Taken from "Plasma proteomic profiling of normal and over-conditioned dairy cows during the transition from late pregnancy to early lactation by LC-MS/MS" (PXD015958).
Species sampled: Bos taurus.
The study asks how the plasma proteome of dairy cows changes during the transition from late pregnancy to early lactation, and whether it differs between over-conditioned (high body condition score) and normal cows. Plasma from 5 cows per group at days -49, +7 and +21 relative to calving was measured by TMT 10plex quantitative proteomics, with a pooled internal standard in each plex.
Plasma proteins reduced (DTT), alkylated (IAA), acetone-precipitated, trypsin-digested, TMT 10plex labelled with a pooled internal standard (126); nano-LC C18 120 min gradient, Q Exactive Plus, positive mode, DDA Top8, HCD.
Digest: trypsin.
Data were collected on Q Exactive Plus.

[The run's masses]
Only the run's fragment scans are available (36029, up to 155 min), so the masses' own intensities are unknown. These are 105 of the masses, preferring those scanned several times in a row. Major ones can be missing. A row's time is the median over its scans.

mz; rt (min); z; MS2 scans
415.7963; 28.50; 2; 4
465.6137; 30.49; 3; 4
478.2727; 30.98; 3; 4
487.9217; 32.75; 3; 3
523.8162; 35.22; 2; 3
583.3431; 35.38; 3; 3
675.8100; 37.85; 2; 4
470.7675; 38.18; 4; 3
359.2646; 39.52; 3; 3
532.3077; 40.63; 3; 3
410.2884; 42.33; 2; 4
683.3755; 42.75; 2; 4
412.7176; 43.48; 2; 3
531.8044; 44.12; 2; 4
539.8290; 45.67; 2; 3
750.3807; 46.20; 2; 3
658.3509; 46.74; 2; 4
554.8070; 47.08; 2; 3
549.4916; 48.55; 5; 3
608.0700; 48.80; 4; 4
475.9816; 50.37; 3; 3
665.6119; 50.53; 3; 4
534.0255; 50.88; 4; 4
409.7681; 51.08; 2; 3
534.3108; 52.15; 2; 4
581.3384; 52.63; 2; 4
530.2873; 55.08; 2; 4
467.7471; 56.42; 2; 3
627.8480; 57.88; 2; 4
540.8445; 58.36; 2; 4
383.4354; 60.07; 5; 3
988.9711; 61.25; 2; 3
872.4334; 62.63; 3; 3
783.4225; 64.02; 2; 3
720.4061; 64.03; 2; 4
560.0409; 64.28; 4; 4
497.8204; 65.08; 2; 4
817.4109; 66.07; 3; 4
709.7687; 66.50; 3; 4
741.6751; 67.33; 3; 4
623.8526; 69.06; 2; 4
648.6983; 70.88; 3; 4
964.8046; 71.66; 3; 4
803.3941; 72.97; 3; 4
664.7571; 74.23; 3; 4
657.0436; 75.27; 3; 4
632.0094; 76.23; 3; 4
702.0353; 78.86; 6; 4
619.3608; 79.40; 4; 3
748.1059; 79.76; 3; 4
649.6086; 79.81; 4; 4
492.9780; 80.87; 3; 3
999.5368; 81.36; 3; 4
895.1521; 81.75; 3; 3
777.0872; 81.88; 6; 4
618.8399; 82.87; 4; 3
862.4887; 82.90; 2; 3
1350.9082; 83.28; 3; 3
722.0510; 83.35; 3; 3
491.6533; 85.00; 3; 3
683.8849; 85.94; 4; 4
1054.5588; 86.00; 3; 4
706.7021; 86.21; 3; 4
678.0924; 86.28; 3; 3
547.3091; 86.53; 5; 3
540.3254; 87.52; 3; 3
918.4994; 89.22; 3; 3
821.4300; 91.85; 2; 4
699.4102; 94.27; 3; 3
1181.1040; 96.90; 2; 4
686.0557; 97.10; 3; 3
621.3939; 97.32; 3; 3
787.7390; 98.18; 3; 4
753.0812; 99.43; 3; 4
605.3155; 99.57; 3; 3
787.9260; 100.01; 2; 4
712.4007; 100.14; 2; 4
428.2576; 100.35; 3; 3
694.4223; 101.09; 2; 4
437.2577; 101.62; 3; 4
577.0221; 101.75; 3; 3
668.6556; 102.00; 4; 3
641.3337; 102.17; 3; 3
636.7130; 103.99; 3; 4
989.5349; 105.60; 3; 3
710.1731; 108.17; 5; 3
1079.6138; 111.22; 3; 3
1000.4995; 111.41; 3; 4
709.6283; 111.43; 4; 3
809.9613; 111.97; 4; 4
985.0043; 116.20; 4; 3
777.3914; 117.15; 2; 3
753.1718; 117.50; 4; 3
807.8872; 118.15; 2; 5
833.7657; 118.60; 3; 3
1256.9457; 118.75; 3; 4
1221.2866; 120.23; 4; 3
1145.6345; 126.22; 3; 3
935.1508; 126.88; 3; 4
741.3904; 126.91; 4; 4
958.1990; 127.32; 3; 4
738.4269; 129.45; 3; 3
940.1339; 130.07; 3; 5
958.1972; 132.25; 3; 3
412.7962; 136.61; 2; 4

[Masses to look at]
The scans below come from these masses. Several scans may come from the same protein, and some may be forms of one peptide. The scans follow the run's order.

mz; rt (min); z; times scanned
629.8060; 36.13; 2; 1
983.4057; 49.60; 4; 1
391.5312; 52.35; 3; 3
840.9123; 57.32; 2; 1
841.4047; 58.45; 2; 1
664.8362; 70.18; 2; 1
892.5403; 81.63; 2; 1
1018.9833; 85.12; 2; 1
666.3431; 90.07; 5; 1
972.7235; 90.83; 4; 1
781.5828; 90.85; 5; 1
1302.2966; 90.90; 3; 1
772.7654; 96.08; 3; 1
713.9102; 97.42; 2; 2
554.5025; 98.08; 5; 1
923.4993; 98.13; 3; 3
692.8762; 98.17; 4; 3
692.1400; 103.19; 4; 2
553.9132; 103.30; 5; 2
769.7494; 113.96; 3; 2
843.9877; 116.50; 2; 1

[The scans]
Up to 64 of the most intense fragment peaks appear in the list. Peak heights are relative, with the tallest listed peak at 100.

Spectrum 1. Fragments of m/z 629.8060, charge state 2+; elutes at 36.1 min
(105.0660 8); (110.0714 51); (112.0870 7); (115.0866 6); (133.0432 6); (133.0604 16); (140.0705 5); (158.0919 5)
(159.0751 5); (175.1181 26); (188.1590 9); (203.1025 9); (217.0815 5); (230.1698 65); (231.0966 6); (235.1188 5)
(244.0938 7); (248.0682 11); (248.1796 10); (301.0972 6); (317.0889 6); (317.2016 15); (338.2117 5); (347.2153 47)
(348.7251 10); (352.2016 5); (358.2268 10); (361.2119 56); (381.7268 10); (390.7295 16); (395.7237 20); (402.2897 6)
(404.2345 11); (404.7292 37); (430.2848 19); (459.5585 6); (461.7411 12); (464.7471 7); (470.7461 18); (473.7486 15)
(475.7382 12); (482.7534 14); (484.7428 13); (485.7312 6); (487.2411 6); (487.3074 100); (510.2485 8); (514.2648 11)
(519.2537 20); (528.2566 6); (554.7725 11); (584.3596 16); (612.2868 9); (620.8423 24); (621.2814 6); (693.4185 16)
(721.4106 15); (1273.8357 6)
Fragment annotation: 110.0714 H immonium, 133.0432 C(cam) immonium, 133.0604 y1, 159.0751 internal-SA, 230.1698 tag ion, 235.1188 internal-PH, 248.0682 internal-SC(cam), 317.2016 b1, 361.2119 b5^2, 395.7237 b6-H2O^2, 402.2897 a2, 404.7292 b6^2, 430.2848 b2, 475.7382 b7-H2O^2, 484.7428 b7^2, 487.3074 b3, 519.2537 b8-H2O^2, 528.2566 b8^2, 554.7725 b9-H2O^2, 584.3596 b4, 693.4185 a5, 721.4106 b5
Rank 1: (tmt)-SLGPHSC(cam)SAN (0.99)

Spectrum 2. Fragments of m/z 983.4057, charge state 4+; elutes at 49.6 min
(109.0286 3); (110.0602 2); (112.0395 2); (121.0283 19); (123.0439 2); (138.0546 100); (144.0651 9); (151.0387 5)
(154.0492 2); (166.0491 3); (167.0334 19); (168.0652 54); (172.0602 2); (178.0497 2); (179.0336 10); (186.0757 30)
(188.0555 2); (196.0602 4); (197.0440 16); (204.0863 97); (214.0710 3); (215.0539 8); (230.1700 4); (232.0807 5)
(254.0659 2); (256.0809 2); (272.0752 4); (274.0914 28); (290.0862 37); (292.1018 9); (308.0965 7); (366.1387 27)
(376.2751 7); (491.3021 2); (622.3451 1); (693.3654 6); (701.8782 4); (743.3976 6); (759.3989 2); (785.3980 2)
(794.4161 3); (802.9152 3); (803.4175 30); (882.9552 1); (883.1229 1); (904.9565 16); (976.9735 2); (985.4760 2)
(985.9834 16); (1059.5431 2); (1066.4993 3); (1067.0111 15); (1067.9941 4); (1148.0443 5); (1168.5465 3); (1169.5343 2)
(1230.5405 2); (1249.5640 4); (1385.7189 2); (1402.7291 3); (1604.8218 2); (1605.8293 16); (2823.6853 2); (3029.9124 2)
Fragment annotation: 138.0546 oxonium HexNAc fragment, 144.0651 oxonium HexNAc fragment, 168.0652 oxonium HexNAc-2H2O, 186.0757 oxonium HexNAc-H2O, 204.0863 oxonium HexNAc, 230.1700 tag ion, 274.0914 oxonium NeuAc-H2O, 290.0862 oxonium NeuGc-H2O, 292.1018 oxonium NeuAc, 308.0965 oxonium NeuGc, 366.1387 oxonium HexHexNAc, 376.2751 y1, 491.3021 y2, 622.3451 y3, 701.8782 Y0^2, 759.3989 y4, 803.4175 Y1^2, 904.9565 Y2^2, 985.9834 Y3^2, 1059.5431 y7, 1067.0111 Y4^2, 1148.0443 Y5^2, 1605.8293 Y1
Rank 1: (tmt)-N(HexNAc4Hex5NeuAc1NeuGc2)ATQHMDK(tmt) (0.90)

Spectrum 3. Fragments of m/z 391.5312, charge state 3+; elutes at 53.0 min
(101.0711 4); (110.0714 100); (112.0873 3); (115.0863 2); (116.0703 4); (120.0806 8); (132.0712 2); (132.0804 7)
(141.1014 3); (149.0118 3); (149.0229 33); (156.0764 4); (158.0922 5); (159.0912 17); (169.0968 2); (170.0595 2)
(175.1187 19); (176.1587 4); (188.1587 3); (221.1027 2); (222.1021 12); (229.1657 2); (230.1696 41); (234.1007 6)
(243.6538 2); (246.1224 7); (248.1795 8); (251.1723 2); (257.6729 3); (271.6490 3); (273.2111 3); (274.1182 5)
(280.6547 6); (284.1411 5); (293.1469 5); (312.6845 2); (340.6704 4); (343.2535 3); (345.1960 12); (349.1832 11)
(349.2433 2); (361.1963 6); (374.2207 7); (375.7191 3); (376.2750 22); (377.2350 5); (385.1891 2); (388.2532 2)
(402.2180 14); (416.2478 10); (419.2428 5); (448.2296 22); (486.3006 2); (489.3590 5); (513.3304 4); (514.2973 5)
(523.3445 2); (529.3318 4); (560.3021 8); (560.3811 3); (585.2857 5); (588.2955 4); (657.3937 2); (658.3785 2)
Fragment annotation: 110.0714 H immonium, 112.0873 R-NH3 immonium, 158.0922 y1-NH3, 159.0912 W immonium, 175.1187 y1, 230.1696 tag ion, 246.1224 internal-SW-CO, 274.1182 internal-SW, 284.1411 y4-H2O^2, 293.1469 y4^2, 345.1960 b1, 361.1963 y2, 374.2207 a2, 402.2180 b2, 448.2296 y3, 560.3021 a3, 585.2857 y4, 588.2955 b3
Rank 1: (tmt)-DGWHSWR (0.99)

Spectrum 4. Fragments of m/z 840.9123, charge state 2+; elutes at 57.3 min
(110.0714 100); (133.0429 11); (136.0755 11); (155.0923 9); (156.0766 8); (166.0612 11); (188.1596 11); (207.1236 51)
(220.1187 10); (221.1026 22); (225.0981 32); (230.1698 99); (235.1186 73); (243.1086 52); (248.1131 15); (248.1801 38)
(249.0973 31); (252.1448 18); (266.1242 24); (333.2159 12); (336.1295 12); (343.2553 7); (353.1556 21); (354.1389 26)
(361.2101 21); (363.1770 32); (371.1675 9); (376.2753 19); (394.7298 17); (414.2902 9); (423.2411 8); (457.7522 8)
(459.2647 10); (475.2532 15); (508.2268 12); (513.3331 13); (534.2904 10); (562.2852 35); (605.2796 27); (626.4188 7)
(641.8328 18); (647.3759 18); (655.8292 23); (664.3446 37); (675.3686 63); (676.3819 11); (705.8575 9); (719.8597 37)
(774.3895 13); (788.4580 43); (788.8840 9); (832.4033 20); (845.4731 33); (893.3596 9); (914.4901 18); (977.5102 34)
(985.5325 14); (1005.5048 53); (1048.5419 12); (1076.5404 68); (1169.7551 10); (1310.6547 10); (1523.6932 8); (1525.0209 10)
Fragment annotation: 110.0714 H immonium, 133.0429 C(cam) immonium, 207.1236 internal-PH-CO, 225.0981 y2-H2O, 230.1698 tag ion, 235.1186 internal-PH, 243.1086 y2, 266.1242 internal-HQ, 333.2159 a1, 353.1556 y3-H2O, 354.1389 y3-NH3, 361.2101 b1, 363.1770 internal-PHQ, 371.1675 y3, 475.2532 b2, 508.2268 y4, 534.2904 a3, 562.2852 b3, 605.2796 y5, 647.3759 a4, 655.8292 b10^2, 675.3686 b4, 719.8597 b11^2, 788.4580 b5, 832.4033 precursor-NH3^2, 845.4731 b6, 893.3596 y8, 977.5102 a7, 1005.5048 b7, 1048.5419 a8, 1076.5404 b8, 1310.6547 b10
Rank 1: (tmt)-MNSLLGC(cam)APHQHS (0.99)

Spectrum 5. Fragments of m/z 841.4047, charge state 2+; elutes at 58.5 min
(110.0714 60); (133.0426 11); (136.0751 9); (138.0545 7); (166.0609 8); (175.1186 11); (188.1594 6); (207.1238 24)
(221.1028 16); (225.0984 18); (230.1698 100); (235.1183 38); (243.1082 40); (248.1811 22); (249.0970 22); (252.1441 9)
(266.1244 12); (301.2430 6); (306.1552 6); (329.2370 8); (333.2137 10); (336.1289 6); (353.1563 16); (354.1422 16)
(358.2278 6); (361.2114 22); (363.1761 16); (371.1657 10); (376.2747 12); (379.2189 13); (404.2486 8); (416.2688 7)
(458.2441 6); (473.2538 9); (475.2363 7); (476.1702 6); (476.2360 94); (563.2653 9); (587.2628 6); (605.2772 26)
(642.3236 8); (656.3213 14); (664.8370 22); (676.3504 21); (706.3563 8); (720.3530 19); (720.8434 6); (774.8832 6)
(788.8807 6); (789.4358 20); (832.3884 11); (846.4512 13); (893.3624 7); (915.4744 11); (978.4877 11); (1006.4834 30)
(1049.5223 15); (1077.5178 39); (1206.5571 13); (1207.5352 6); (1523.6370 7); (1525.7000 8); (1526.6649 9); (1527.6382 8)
Compared with scan 4, this peptide measures about 0.98 Da heavier. Recurring here: that scan's b1, y2, y3, y5 and y8. Moved by the same mass: that scan's b2 to 476.2360, b3 to 563.2653, b4 to 676.3504, b5 to 789.4358, b6 to 846.4512.
Fragment annotation: 110.0714 H immonium, 133.0426 C(cam) immonium, 207.1238 internal-PH-CO, 225.0984 y2-H2O, 230.1698 tag ion, 235.1183 internal-PH, 243.1082 y2, 266.1244 internal-HQ, 306.1552 internal-APH, 333.2137 a1, 353.1563 y3-H2O, 354.1422 y3-NH3, 361.2114 b1, 363.1761 internal-PHQ, 371.1657 y3, 476.2360 b2, 563.2653 b3, 587.2628 y5-H2O, 605.2772 y5, 656.3213 b10^2, 676.3504 b4, 720.3530 b11^2, 788.8807 b12^2, 789.4358 b5, 832.3884 precursor-H2O^2, 846.4512 b6, 893.3624 y8, 978.4877 a7, 1006.4834 b7, 1049.5223 a8, 1077.5178 b8, 1206.5571 y11
Rank 1: (tmt)-MN(deam)SLLGC(cam)APHQHS (0.99)

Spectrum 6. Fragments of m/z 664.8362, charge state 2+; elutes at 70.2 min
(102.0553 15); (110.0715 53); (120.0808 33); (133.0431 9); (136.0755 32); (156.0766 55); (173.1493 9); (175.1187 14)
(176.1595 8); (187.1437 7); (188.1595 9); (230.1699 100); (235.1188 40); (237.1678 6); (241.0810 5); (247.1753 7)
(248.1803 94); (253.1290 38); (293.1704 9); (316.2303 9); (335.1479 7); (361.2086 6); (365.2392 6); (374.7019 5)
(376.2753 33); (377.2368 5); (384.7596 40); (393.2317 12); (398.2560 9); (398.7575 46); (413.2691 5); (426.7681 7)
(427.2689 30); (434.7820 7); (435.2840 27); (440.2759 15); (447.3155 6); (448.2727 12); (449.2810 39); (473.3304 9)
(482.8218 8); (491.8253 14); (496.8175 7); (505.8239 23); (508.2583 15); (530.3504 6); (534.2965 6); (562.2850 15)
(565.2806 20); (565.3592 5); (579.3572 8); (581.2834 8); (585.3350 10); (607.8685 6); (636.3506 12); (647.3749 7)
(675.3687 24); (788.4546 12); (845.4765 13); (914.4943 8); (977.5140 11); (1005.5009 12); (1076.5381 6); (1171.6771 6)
Against scan 4, this peptide measures about 352.15 Da lighter. Recurring here: that scan's b1, b3, b4, b5, b6, b7 and b8. Shifted by that mass: scan 4's y4 to 156.0766 (y1 here), y5 to 253.1290 (y2 here).
Fragment annotation: 110.0715 H immonium, 133.0431 C(cam) immonium, 156.0766 y1, 230.1699 tag ion, 235.1188 y2-H2O, 253.1290 y2, 361.2086 b1, 534.2965 a3, 562.2850 b3, 647.3749 a4, 675.3687 b4, 788.4546 b5, 845.4765 b6, 977.5140 a7, 1005.5009 b7, 1076.5381 b8
Rank 1: (tmt)-MNSLLGC(cam)APH (0.99)

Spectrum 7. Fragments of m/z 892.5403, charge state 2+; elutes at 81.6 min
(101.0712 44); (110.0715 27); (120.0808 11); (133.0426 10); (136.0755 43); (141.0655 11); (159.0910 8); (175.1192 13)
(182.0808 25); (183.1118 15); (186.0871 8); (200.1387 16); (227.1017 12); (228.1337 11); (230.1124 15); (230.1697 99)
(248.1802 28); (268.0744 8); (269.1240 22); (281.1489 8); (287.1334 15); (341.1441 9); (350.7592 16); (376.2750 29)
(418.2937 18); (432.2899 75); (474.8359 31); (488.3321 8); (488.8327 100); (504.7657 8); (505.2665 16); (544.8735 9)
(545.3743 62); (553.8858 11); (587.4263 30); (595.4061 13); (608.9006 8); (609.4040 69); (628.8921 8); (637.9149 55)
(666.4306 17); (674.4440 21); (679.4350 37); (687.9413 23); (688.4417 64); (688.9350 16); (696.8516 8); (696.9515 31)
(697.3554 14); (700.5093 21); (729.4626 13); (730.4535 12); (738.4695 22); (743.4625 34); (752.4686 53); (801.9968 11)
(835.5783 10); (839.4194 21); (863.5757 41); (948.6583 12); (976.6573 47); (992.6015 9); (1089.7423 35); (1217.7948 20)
Fragment annotation: 101.0712 Q immonium, 136.0755 Y immonium, 182.0808 y1, 186.0871 internal-QG, 200.1387 internal-QV-CO, 228.1337 internal-QV, 230.1124 internal-TQ, 230.1697 tag ion, 269.1240 internal-QGT-H2O, 281.1489 y2, 287.1334 internal-QGT, 545.3743 b5^2, 587.4263 b1, 609.4040 b6^2, 637.9149 b7^2, 679.4350 b8-H2O^2, 688.4417 b8^2, 700.5093 b2, 743.4625 b9-H2O^2, 752.4686 b9^2, 801.9968 b10^2, 835.5783 a3, 863.5757 b3, 948.6583 a4, 976.6573 b4, 1089.7423 b5, 1217.7948 b6
Rank 1: (tmt)-K(tmt)LYLIQGTQVY (0.99)

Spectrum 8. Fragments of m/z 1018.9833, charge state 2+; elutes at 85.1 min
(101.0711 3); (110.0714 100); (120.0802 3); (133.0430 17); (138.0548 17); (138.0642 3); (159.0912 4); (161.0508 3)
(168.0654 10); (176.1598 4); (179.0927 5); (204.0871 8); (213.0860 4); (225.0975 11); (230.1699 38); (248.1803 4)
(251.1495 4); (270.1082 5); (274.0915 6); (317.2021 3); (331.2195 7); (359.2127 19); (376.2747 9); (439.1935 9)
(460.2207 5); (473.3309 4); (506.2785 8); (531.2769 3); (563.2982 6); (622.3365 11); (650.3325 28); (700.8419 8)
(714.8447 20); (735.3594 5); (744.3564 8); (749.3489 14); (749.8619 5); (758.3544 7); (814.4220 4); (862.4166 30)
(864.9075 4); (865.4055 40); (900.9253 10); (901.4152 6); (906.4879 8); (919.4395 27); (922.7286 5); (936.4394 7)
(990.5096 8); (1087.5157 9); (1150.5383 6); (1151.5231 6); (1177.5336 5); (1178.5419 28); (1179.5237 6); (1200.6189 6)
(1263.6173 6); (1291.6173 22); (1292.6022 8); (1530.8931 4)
Fragment annotation: 110.0714 H immonium, 120.0802 F immonium, 133.0430 C(cam) immonium, 213.0860 internal-PD, 225.0975 internal-HS, 230.1699 tag ion, 251.1495 internal-LH, 270.1082 internal-PDG, 331.2195 a1, 359.2127 b1, 439.1935 internal-HSVD, 506.2785 b2, 563.2982 b3, 622.3365 a4, 650.3325 b4, 714.8447 b11^2, 749.3489 b12-H2O^2, 758.3544 b12^2, 862.4166 b6, 865.4055 b14^2, 900.9253 b15^2, 901.4152 b7-H2O, 919.4395 b7, 936.4394 b16^2, 1150.5383 a9, 1178.5419 b9, 1263.6173 a10, 1291.6173 b10
Rank 1: (tmt)-EFGSPDGVC(cam)LHSVDAAF (0.99)

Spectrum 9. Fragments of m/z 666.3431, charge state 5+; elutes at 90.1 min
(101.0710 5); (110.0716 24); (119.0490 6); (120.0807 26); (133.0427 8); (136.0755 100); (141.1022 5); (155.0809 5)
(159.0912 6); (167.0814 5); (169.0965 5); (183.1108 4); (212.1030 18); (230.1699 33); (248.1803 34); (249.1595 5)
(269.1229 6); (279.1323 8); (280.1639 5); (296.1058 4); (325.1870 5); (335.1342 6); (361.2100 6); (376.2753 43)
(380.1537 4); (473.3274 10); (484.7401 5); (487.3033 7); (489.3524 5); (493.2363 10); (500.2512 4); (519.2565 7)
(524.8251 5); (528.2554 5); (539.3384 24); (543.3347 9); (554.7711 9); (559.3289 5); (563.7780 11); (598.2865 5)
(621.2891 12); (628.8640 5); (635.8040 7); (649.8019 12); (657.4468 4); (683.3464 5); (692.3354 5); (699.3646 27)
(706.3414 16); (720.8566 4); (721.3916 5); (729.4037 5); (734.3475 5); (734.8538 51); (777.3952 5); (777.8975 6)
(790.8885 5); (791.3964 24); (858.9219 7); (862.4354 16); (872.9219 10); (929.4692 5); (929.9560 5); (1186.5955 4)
Relative to scan 1, this peptide measures about 2069.08 Da heavier. The peaks in common include that scan's b3, b5^2, b7^2 and b8^2.
Fragment annotation: 101.0710 Q immonium, 110.0716 H immonium, 133.0427 C(cam) immonium, 136.0755 Y immonium, 155.0809 internal-GP, 212.1030 internal-PN, 230.1699 tag ion, 269.1229 internal-GPN, 325.1870 internal-PNL, 361.2100 b5^2, 376.2753 y1, 484.7401 b7^2, 487.3033 b3, 519.2565 b8-H2O^2, 528.2554 b8^2, 539.3384 y2, 554.7711 b9-H2O^2, 563.7780 b9^2, 621.2891 b10^2, 649.8019 b11^2, 699.3646 y3, 706.3414 b12^2, 734.8538 b13^2, 791.3964 b14^2, 862.4354 y4, 872.9219 b15^2, 929.4692 b16^2, 1186.5955 y7
Rank 1: (tmt)-SLGPHSC(cam)SAN(deam)GLGLYLVQGPNLYC(cam)YK(tmt) (0.98)

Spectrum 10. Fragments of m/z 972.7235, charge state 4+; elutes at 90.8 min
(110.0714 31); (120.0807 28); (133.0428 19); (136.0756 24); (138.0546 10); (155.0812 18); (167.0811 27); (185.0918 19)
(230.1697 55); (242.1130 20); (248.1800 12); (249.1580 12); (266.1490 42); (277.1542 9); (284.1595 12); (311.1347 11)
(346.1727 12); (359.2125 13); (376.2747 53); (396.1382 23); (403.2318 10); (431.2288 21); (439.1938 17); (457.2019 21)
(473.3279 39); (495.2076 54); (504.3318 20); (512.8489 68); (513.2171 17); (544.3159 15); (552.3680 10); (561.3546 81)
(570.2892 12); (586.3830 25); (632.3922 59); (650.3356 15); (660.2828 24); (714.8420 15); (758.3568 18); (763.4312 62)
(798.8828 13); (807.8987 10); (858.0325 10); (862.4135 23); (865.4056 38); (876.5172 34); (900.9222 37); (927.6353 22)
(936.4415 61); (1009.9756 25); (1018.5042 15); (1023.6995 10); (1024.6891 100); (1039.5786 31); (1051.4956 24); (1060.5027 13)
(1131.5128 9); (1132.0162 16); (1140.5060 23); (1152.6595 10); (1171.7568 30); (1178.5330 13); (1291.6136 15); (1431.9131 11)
Compared with scan 8, this peptide measures about 1850.91 Da heavier. Recurring here: scan 8's b6, b9, b10, b11^2, b12^2, b14^2, b15^2 and b16^2.
Fragment annotation: 110.0714 H immonium, 120.0807 F immonium, 133.0428 C(cam) immonium, 136.0756 Y immonium, 155.0812 internal-PG, 167.0811 internal-SP-H2O, 185.0918 internal-SP, 230.1697 tag ion, 242.1130 internal-GSP, 249.1580 internal-LY-CO, 277.1542 internal-LY, 359.2125 b1, 376.2747 y1, 439.1938 internal-HSVD, 457.2019 internal-PGSSQ, 504.3318 y2, 561.3546 y3, 570.2892 internal-PGSSQL, 632.3922 y4, 650.3356 b4, 714.8420 b11^2, 758.3568 b12^2, 763.4312 y5, 798.8828 b13-H2O^2, 807.8987 b13^2, 862.4135 b6, 865.4056 b14^2, 876.5172 y6, 900.9222 b15^2, 936.4415 b16^2, 1009.9756 b17^2, 1018.5042 b8, 1039.5786 y7, 1051.4956 b18-H2O^2, 1060.5027 b18^2, 1131.5128 b19-H2O^2, 1132.0162 b19-H2O^2 M+1, 1140.5060 b19^2, 1152.6595 y8, 1178.5330 b9, 1291.6136 b10
Rank 1: (tmt)-EFGSPDGVC(cam)LHSVDAAFTC(cam)PGSSQLYIMAGQK(tmt) (0.99)

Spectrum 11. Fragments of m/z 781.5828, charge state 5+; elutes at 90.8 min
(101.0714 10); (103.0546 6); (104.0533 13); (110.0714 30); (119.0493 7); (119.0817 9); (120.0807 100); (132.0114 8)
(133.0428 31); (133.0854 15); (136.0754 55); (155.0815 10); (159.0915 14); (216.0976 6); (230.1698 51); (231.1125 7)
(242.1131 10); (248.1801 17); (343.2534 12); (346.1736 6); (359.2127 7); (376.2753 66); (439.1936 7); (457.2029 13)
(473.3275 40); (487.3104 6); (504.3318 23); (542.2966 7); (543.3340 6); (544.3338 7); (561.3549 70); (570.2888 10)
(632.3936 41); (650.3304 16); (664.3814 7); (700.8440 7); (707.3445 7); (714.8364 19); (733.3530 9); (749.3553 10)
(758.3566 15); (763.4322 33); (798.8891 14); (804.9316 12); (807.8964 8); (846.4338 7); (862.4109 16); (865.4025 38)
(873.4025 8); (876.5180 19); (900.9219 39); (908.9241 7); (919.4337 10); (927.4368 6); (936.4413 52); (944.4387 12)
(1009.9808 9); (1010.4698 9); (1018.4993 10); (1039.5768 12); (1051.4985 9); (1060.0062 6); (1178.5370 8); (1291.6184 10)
Against scan 10, this peptide measures about 16.01 Da heavier. The peaks in common include that scan's b17^2, y1, y2, y3, y4, y5, y6 and y7.
Fragment annotation: 101.0714 Q immonium, 104.0533 M immonium, 110.0714 H immonium, 120.0807 F immonium, 133.0428 C(cam) immonium, 136.0754 Y immonium, 216.0976 internal-SQ, 230.1698 tag ion, 242.1131 internal-GSP, 359.2127 b1, 376.2753 y1, 439.1936 internal-HSVD, 487.3104 y2-NH3, 504.3318 y2, 544.3338 y3-NH3, 561.3549 y3, 632.3936 y4, 650.3304 b4, 714.8364 b11^2, 749.3553 b12-H2O^2, 758.3566 b12^2, 763.4322 y5, 798.8891 b13-H2O^2, 807.8964 b13^2, 862.4109 b6, 865.4025 b14^2, 876.5180 y6, 900.9219 b15^2, 919.4337 b7, 927.4368 b16-H2O^2, 936.4413 b16^2, 1009.9808 b17^2, 1018.4993 b8, 1039.5768 y7, 1051.4985 b18-H2O^2, 1178.5370 b9, 1291.6184 b10
Rank 1: (tmt)-EFGSPDGVC(cam)LHSVDAAFTC(cam)P(ox)GSSQLYIMAGQK(tmt) (0.99)

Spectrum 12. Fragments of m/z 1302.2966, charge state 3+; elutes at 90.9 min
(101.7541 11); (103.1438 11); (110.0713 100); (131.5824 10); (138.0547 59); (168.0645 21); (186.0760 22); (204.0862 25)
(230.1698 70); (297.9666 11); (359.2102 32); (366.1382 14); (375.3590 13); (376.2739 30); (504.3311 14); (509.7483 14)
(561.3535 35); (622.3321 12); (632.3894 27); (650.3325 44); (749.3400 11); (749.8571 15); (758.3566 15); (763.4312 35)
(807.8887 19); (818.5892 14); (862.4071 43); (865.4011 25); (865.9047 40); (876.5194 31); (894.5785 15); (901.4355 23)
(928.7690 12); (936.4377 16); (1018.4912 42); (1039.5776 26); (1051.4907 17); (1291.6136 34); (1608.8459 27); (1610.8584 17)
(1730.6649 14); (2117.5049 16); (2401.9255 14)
Fragment annotation: 110.0713 H immonium, 230.1698 tag ion, 359.2102 b1, 376.2739 y1, 504.3311 y2, 561.3535 y3, 622.3321 a4, 632.3894 y4, 650.3325 b4, 758.3566 b12^2, 763.4312 y5, 807.8887 b13^2, 862.4071 b6, 865.4011 b14^2, 865.9047 b14^2 M+1, 876.5194 y6, 936.4377 b16^2, 1018.4912 b8, 1039.5776 y7, 1051.4907 b18-H2O^2, 1291.6136 b10
Rank 1: (tmt)-EFGSPDGVC(cam)LHSVDAAFTC(cam)P(ox)GSSQLYIMAGQK(tmt) at M+1 (0.99)

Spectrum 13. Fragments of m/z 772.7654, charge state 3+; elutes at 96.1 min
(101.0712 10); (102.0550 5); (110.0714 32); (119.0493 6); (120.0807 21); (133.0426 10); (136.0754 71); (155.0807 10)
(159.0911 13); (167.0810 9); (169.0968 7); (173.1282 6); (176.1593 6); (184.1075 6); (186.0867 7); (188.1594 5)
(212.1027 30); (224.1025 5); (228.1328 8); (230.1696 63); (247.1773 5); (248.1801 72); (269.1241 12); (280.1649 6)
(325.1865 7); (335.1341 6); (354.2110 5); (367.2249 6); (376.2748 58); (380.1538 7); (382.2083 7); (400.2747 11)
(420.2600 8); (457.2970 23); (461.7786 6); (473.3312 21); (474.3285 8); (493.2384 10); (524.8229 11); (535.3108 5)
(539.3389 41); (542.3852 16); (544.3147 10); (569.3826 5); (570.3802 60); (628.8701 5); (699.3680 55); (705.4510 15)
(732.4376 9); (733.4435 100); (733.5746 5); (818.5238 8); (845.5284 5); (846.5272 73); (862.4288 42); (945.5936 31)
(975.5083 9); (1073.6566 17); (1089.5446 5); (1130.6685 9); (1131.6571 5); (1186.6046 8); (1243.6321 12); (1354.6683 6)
Compared with scan 9, the neutral mass is about 1011.40 Da lighter. Recurring here: scan 9's y1, y2, y3, y4 and y7.
Fragment annotation: 101.0712 Q immonium, 133.0426 C(cam) immonium, 136.0754 Y immonium, 155.0807 internal-GP, 184.1075 internal-PN-CO, 186.0867 internal-QG, 212.1027 internal-PN, 228.1328 internal-VQ, 230.1696 tag ion, 269.1241 internal-GPN, 325.1865 internal-PNL, 376.2748 y1, 382.2083 internal-VQGP, 400.2747 b2, 457.2970 b3, 539.3389 y2, 542.3852 a4, 570.3802 b4, 699.3680 y3, 705.4510 a5, 733.4435 b5, 846.5272 b6, 862.4288 y4, 945.5936 b7, 975.5083 y5, 1073.6566 b8, 1130.6685 b9, 1186.6046 y7, 1243.6321 y8, 1354.6683 y9-NH3
Rank 1: (tmt)-GLGLYLVQGPNLYC(cam)YK(tmt) (0.99)

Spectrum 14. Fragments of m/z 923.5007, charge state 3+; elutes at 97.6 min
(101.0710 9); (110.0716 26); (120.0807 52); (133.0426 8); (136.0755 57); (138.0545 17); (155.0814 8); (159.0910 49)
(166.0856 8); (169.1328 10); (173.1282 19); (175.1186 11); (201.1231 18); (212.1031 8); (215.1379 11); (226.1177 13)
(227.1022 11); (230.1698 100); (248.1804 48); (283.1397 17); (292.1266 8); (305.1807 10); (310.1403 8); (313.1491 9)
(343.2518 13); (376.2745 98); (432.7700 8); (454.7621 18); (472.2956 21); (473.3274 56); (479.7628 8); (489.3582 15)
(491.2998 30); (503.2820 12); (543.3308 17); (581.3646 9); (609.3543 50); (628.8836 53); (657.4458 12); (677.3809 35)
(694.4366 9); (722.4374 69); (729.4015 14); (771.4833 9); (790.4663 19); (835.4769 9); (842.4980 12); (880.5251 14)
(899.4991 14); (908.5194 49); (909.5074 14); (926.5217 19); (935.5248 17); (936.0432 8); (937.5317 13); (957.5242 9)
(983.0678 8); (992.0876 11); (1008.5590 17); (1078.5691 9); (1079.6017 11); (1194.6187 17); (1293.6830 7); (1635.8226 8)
Fragment annotation: 101.0710 Q immonium, 110.0716 H immonium, 120.0807 F immonium, 155.0814 internal-GP, 159.0910 W immonium, 173.1282 internal-TV-CO, 201.1231 internal-TV, 226.1177 internal-PQ, 230.1698 tag ion, 283.1397 internal-PQG, 305.1807 b3^2, 343.2518 b1, 376.2745 y1, 454.7621 b5^2, 472.2956 b2, 491.2998 y2, 503.2820 b6^2, 581.3646 a3, 609.3543 b3, 677.3809 y3, 722.4374 b4, 729.4015 b11-H2O^2, 790.4663 y4, 880.5251 a5, 908.5194 b5, 937.5317 y5, 1008.5590 y6, 1079.6017 y7, 1194.6187 y8, 1293.6830 y9
Rank 1: (tmt)-IEHLWPQGPSTVDAAFLWDK(tmt) (0.99)

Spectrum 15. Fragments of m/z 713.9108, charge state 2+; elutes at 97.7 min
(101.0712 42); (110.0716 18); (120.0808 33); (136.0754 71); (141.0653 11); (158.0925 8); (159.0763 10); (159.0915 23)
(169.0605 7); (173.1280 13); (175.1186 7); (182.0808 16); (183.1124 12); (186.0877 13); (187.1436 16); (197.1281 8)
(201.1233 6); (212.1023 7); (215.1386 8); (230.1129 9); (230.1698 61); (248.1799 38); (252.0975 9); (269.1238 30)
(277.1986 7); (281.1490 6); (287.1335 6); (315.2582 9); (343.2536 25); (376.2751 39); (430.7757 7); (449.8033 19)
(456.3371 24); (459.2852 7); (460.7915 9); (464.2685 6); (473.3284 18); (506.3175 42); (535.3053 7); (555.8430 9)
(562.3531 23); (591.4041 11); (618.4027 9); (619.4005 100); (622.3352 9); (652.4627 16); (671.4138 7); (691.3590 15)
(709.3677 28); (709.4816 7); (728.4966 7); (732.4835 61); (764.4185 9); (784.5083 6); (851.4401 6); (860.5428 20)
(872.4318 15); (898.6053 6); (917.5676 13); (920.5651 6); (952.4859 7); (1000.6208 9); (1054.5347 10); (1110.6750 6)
Against scan 7, the neutral mass is about 357.26 Da lighter. Recurring here: that scan's y1 and y2. Moved by the same mass: that scan's b2 to 343.2536 (b1 here), b3 to 506.3175 (b2 here), b4 to 619.4005 (b3 here), b5 to 732.4835 (b4 here), b6 to 860.5428 (b5 here).
Fragment annotation: 101.0712 Q immonium, 136.0754 Y immonium, 182.0808 y1, 230.1698 tag ion, 269.1238 internal-QGT-H2O, 281.1490 y2, 287.1335 internal-QGT, 315.2582 a1, 343.2536 b1, 506.3175 b2, 591.4041 a3, 619.4005 b3, 732.4835 b4, 860.5428 b5, 917.5676 b6
Rank 1: (tmt)-LYLIQGTQVY (0.99)

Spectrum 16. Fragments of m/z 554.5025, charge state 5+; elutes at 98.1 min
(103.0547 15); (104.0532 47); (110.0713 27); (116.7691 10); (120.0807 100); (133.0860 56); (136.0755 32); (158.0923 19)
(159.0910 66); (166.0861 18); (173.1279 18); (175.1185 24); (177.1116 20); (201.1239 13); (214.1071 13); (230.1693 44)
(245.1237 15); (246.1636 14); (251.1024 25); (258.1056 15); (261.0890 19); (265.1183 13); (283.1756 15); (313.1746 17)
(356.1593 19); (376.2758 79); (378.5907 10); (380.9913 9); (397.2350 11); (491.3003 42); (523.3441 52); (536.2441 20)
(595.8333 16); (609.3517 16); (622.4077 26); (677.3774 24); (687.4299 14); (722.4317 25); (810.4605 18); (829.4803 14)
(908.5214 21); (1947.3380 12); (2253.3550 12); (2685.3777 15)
The same neutral mass as scan 14, in a different charge state and at about the same time. Recurring here: that scan's b3, b4, b5, y1, y2 and y3.
Fragment annotation: 110.0713 H immonium, 120.0807 F immonium, 159.0910 W immonium, 230.1693 tag ion, 258.1056 internal-DAA, 376.2758 y1, 491.3003 y2, 595.8333 b8^2, 609.3517 b3, 677.3774 y3, 722.4317 b4, 908.5214 b5
Rank 1: (tmt)-IEHLWPQGPSTVDAAFLWDK(tmt) (0.90)

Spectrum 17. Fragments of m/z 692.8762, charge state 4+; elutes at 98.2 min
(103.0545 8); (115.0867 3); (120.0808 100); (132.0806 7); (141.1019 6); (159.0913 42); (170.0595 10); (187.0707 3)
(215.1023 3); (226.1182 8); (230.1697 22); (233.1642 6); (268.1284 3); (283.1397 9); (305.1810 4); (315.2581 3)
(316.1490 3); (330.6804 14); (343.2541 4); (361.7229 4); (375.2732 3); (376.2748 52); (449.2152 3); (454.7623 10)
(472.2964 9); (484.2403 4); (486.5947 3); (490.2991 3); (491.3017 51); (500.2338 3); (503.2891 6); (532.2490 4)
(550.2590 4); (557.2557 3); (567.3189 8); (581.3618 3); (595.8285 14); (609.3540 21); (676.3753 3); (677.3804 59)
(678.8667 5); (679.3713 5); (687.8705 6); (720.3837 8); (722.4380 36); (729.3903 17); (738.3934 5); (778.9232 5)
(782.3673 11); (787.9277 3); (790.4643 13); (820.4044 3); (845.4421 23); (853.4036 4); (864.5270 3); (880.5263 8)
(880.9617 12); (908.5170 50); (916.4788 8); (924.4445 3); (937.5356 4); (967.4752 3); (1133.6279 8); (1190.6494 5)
The same neutral mass as scan 16, at another charge and at about the same time. Shared peaks include that scan's b3, b4, b5, b8^2, y1, y2 and y3.
Fragment annotation: 120.0808 F immonium, 159.0913 W immonium, 187.0707 internal-DA, 215.1023 internal-VD, 226.1182 internal-PQ, 230.1697 tag ion, 283.1397 internal-PQG, 305.1810 b3^2, 315.2581 a1, 316.1490 internal-TVD, 330.6804 y3-NH3^2, 343.2541 b1, 361.7229 b4^2, 376.2748 y1, 454.7623 b5^2, 472.2964 b2, 491.3017 y2, 500.2338 internal-PSTVD, 503.2891 b6^2, 567.3189 b7^2, 581.3618 a3, 595.8285 b8^2, 609.3540 b3, 677.3804 y3, 678.8667 b10-H2O^2, 679.3713 b10-H2O^2 M+1, 687.8705 b10^2, 722.4380 b4, 729.3903 b11-H2O^2, 738.3934 b11^2, 778.9232 b12-H2O^2, 787.9277 b12^2, 790.4643 y4, 845.4421 b13^2, 880.5263 a5, 880.9617 b14^2, 908.5170 b5, 916.4788 b15^2, 937.5356 y5, 1133.6279 b7, 1190.6494 b8
Rank 1: (tmt)-IEHLWPQGPSTVDAAFLWDK(tmt) (0.99)

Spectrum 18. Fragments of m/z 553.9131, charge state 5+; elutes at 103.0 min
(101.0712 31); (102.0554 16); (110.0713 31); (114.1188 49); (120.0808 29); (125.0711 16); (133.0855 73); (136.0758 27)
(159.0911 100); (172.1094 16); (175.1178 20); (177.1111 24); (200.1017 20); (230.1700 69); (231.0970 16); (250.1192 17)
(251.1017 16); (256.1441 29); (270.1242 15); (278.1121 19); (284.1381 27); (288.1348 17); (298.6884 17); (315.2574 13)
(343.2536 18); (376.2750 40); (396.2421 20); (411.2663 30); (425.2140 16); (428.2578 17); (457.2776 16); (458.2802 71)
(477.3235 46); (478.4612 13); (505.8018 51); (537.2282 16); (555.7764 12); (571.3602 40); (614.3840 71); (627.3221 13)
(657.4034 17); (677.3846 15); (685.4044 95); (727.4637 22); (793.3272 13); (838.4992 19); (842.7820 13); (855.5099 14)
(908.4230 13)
Fragment annotation: 101.0712 Q immonium, 102.0554 E immonium, 110.0713 H immonium, 159.0911 W immonium, 172.1094 internal-AQ-CO, 200.1017 internal-AQ, 230.1700 tag ion, 231.0970 internal-TE, 256.1441 internal-PW-CO, 270.1242 internal-TW-H2O, 284.1381 internal-PW, 288.1348 internal-TW, 298.6884 y3-H2O^2, 315.2574 a1, 343.2536 b1, 376.2750 y1, 457.2776 y5^2, 458.2802 b2, 477.3235 y2, 505.8018 y6^2, 571.3602 b3, 614.3840 y3, 677.3846 y9^2, 685.4044 b4, 727.4637 y4, 855.5099 b6
Rank 1: (tmt)-LDLNLGAQATWTELPWLHTK(tmt) (0.99)

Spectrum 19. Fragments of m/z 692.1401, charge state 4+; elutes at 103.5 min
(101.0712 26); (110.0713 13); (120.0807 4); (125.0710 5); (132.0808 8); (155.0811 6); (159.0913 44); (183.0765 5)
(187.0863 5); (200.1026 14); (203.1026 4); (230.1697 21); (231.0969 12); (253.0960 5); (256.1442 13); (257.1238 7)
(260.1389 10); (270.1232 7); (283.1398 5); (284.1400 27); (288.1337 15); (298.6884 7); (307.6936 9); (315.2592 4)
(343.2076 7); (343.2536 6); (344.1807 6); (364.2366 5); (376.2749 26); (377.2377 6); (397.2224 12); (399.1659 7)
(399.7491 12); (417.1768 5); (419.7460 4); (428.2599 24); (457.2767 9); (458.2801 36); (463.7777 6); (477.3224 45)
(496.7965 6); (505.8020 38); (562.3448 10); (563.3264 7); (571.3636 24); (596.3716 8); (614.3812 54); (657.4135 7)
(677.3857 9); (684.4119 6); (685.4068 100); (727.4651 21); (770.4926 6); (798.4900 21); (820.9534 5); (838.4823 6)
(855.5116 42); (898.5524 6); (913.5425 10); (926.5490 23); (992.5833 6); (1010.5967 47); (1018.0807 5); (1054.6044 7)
Same neutral mass as scan 18, in a different charge state and at about the same time. The peaks in common include that scan's b6, y1, y2, y3, y4, y5^2, y6^2 and y9^2.
Fragment annotation: 101.0712 Q immonium, 110.0713 H immonium, 159.0913 W immonium, 200.1026 internal-AQ, 203.1026 internal-TE-CO, 230.1697 tag ion, 231.0969 internal-TE, 256.1442 internal-PW-CO, 257.1238 internal-GAQ, 260.1389 internal-TW-CO, 270.1232 internal-TW-H2O, 284.1400 internal-PW, 288.1337 internal-TW, 298.6884 y3-H2O^2, 307.6936 y3^2, 315.2592 a1, 343.2536 b1, 344.1807 internal-TEL, 364.2366 y4^2, 376.2749 y1, 397.2224 internal-LPW, 399.1659 internal-WTE-H2O, 417.1768 internal-WTE, 457.2767 y5^2, 458.2801 b2, 477.3224 y2, 496.7965 y6-H2O^2, 505.8020 y6^2, 562.3448 y7^2, 571.3636 b3, 596.3716 y3-H2O, 614.3812 y3, 657.4135 a4, 677.3857 y9^2, 685.4068 b4, 727.4651 y4, 770.4926 a5, 798.4900 b5, 820.9534 y11^2, 838.4823 b6-NH3, 855.5116 b6, 898.5524 a7, 913.5425 y5, 926.5490 b7, 992.5833 y6-H2O, 1010.5967 y6, 1054.6044 b8
Rank 1: (tmt)-LDLNLGAQATWTELPWLHTK(tmt) (0.99)

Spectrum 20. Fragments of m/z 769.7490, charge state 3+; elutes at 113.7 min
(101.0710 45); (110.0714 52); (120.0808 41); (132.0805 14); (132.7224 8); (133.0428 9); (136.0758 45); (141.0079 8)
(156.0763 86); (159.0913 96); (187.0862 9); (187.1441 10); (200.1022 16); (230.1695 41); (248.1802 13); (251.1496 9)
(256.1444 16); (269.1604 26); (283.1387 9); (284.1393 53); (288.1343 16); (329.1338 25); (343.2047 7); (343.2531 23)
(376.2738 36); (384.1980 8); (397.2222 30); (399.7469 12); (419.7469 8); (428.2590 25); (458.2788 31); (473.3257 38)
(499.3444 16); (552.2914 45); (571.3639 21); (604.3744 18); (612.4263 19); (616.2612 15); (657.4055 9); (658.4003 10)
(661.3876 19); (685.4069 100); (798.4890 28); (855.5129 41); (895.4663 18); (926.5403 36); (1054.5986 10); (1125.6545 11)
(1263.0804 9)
Against scan 18, this peptide measures about 458.30 Da lighter. The peaks in common include that scan's b1, b2, b3, b4 and b6. Moved by the same mass: that scan's y3 to 156.0763 (y1 here), y4 to 269.1604 (y2 here).
Fragment annotation: 101.0710 Q immonium, 110.0714 H immonium, 156.0763 y1, 159.0913 W immonium, 200.1022 internal-AQ, 230.1695 tag ion, 251.1496 y2-H2O, 256.1444 internal-PW-CO, 269.1604 y2, 284.1393 internal-PW, 288.1343 internal-TW, 343.2531 b1, 397.2222 internal-LPW, 458.2788 b2, 552.2914 y4, 571.3639 b3, 685.4069 b4, 798.4890 b5, 855.5129 b6, 895.4663 y7, 926.5403 b7, 1054.5986 b8
Rank 1: (tmt)-LDLNLGAQATWTELPWLH (0.99)

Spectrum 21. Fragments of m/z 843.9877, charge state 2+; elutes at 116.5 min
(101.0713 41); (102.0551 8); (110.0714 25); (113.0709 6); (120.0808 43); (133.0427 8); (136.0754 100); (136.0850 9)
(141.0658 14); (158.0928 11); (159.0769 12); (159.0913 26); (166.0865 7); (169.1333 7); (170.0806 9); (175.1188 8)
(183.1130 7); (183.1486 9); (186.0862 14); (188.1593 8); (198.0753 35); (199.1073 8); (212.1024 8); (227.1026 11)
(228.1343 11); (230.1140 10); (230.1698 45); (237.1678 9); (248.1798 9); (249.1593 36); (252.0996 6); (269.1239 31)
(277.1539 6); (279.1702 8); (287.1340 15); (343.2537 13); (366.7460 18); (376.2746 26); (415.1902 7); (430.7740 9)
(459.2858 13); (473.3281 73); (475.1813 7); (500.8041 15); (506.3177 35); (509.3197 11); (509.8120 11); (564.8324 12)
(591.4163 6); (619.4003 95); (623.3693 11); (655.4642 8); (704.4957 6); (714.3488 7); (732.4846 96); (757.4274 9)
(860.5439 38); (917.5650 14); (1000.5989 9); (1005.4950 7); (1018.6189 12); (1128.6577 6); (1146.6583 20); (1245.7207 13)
Against scan 15, the neutral mass is about 260.15 Da heavier. The peaks in common include scan 15's b1, b2, b3, b4, b5 and b6.
Fragment annotation: 101.0713 Q immonium, 120.0808 F immonium, 136.0754 Y immonium, 141.0658 internal-GT-H2O, 158.0928 internal-QG-CO, 159.0769 internal-GT, 166.0865 y1, 186.0862 internal-QG, 212.1024 internal-TQ-H2O, 228.1343 internal-QV, 230.1140 internal-TQ, 230.1698 tag ion, 249.1593 internal-YL-CO, 269.1239 internal-QGT-H2O, 277.1539 internal-YL, 279.1702 y2, 287.1340 internal-QGT, 343.2537 b1, 415.1902 internal-QGTQ, 506.3177 b2, 619.4003 b3, 732.4846 b4, 860.5439 b5, 917.5650 b6, 1000.5989 b7-H2O, 1018.6189 b7, 1128.6577 b8-H2O
Rank 1: (tmt)-LYLIQGTQVYIF (0.99)

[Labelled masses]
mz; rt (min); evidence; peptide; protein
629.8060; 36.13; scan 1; (tmt)-SLGPHSC(cam)SAN; HPX
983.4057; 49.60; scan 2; (tmt)-N(HexNAc4Hex5NeuAc1NeuGc2)ATQHMDK(tmt); HPX
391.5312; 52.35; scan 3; (tmt)-DGWHSWR; HPX
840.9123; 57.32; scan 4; (tmt)-MNSLLGC(cam)APHQHS; HPX
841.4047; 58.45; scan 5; (tmt)-MN(deam)SLLGC(cam)APHQHS; HPX
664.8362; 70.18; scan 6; (tmt)-MNSLLGC(cam)APH; HPX
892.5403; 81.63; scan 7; (tmt)-K(tmt)LYLIQGTQVY; HPX
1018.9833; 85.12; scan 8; (tmt)-EFGSPDGVC(cam)LHSVDAAF; HPX
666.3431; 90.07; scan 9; (tmt)-SLGPHSC(cam)SAN(deam)GLGLYLVQGPNLYC(cam)YK(tmt); HPX
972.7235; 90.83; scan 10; (tmt)-EFGSPDGVC(cam)LHSVDAAFTC(cam)PGSSQLYIMAGQK(tmt); HPX
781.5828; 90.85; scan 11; (tmt)-EFGSPDGVC(cam)LHSVDAAFTC(cam)P(ox)GSSQLYIMAGQK(tmt); HPX
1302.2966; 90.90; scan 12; (tmt)-EFGSPDGVC(cam)LHSVDAAFTC(cam)P(ox)GSSQLYIMAGQK(tmt) at M+1; HPX
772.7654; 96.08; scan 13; (tmt)-GLGLYLVQGPNLYC(cam)YK(tmt); HPX
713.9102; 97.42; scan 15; (tmt)-LYLIQGTQVY; HPX
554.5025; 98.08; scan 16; (tmt)-IEHLWPQGPSTVDAAFLWDK(tmt); HPX
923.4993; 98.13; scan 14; (tmt)-IEHLWPQGPSTVDAAFLWDK(tmt); HPX
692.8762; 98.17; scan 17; (tmt)-IEHLWPQGPSTVDAAFLWDK(tmt); HPX
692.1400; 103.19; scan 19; (tmt)-LDLNLGAQATWTELPWLHTK(tmt); HPX
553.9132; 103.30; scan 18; (tmt)-LDLNLGAQATWTELPWLHTK(tmt); HPX
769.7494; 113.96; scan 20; (tmt)-LDLNLGAQATWTELPWLH; HPX
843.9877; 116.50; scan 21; (tmt)-LYLIQGTQVYIF; HPX

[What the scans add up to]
- Scans 1, 2, 3, 4, 5, 6, 7, 8, 9, 10, 11, 12, 13, 14, 15, 16, 17, 18, 19, 20 and 21: 15 peptides of Hemopexin (HPX, Q3SZV7). These scans cover residues 241-248, 283-322, 341-372, 376-395, 405-430 and 447-459 of its 459 residues.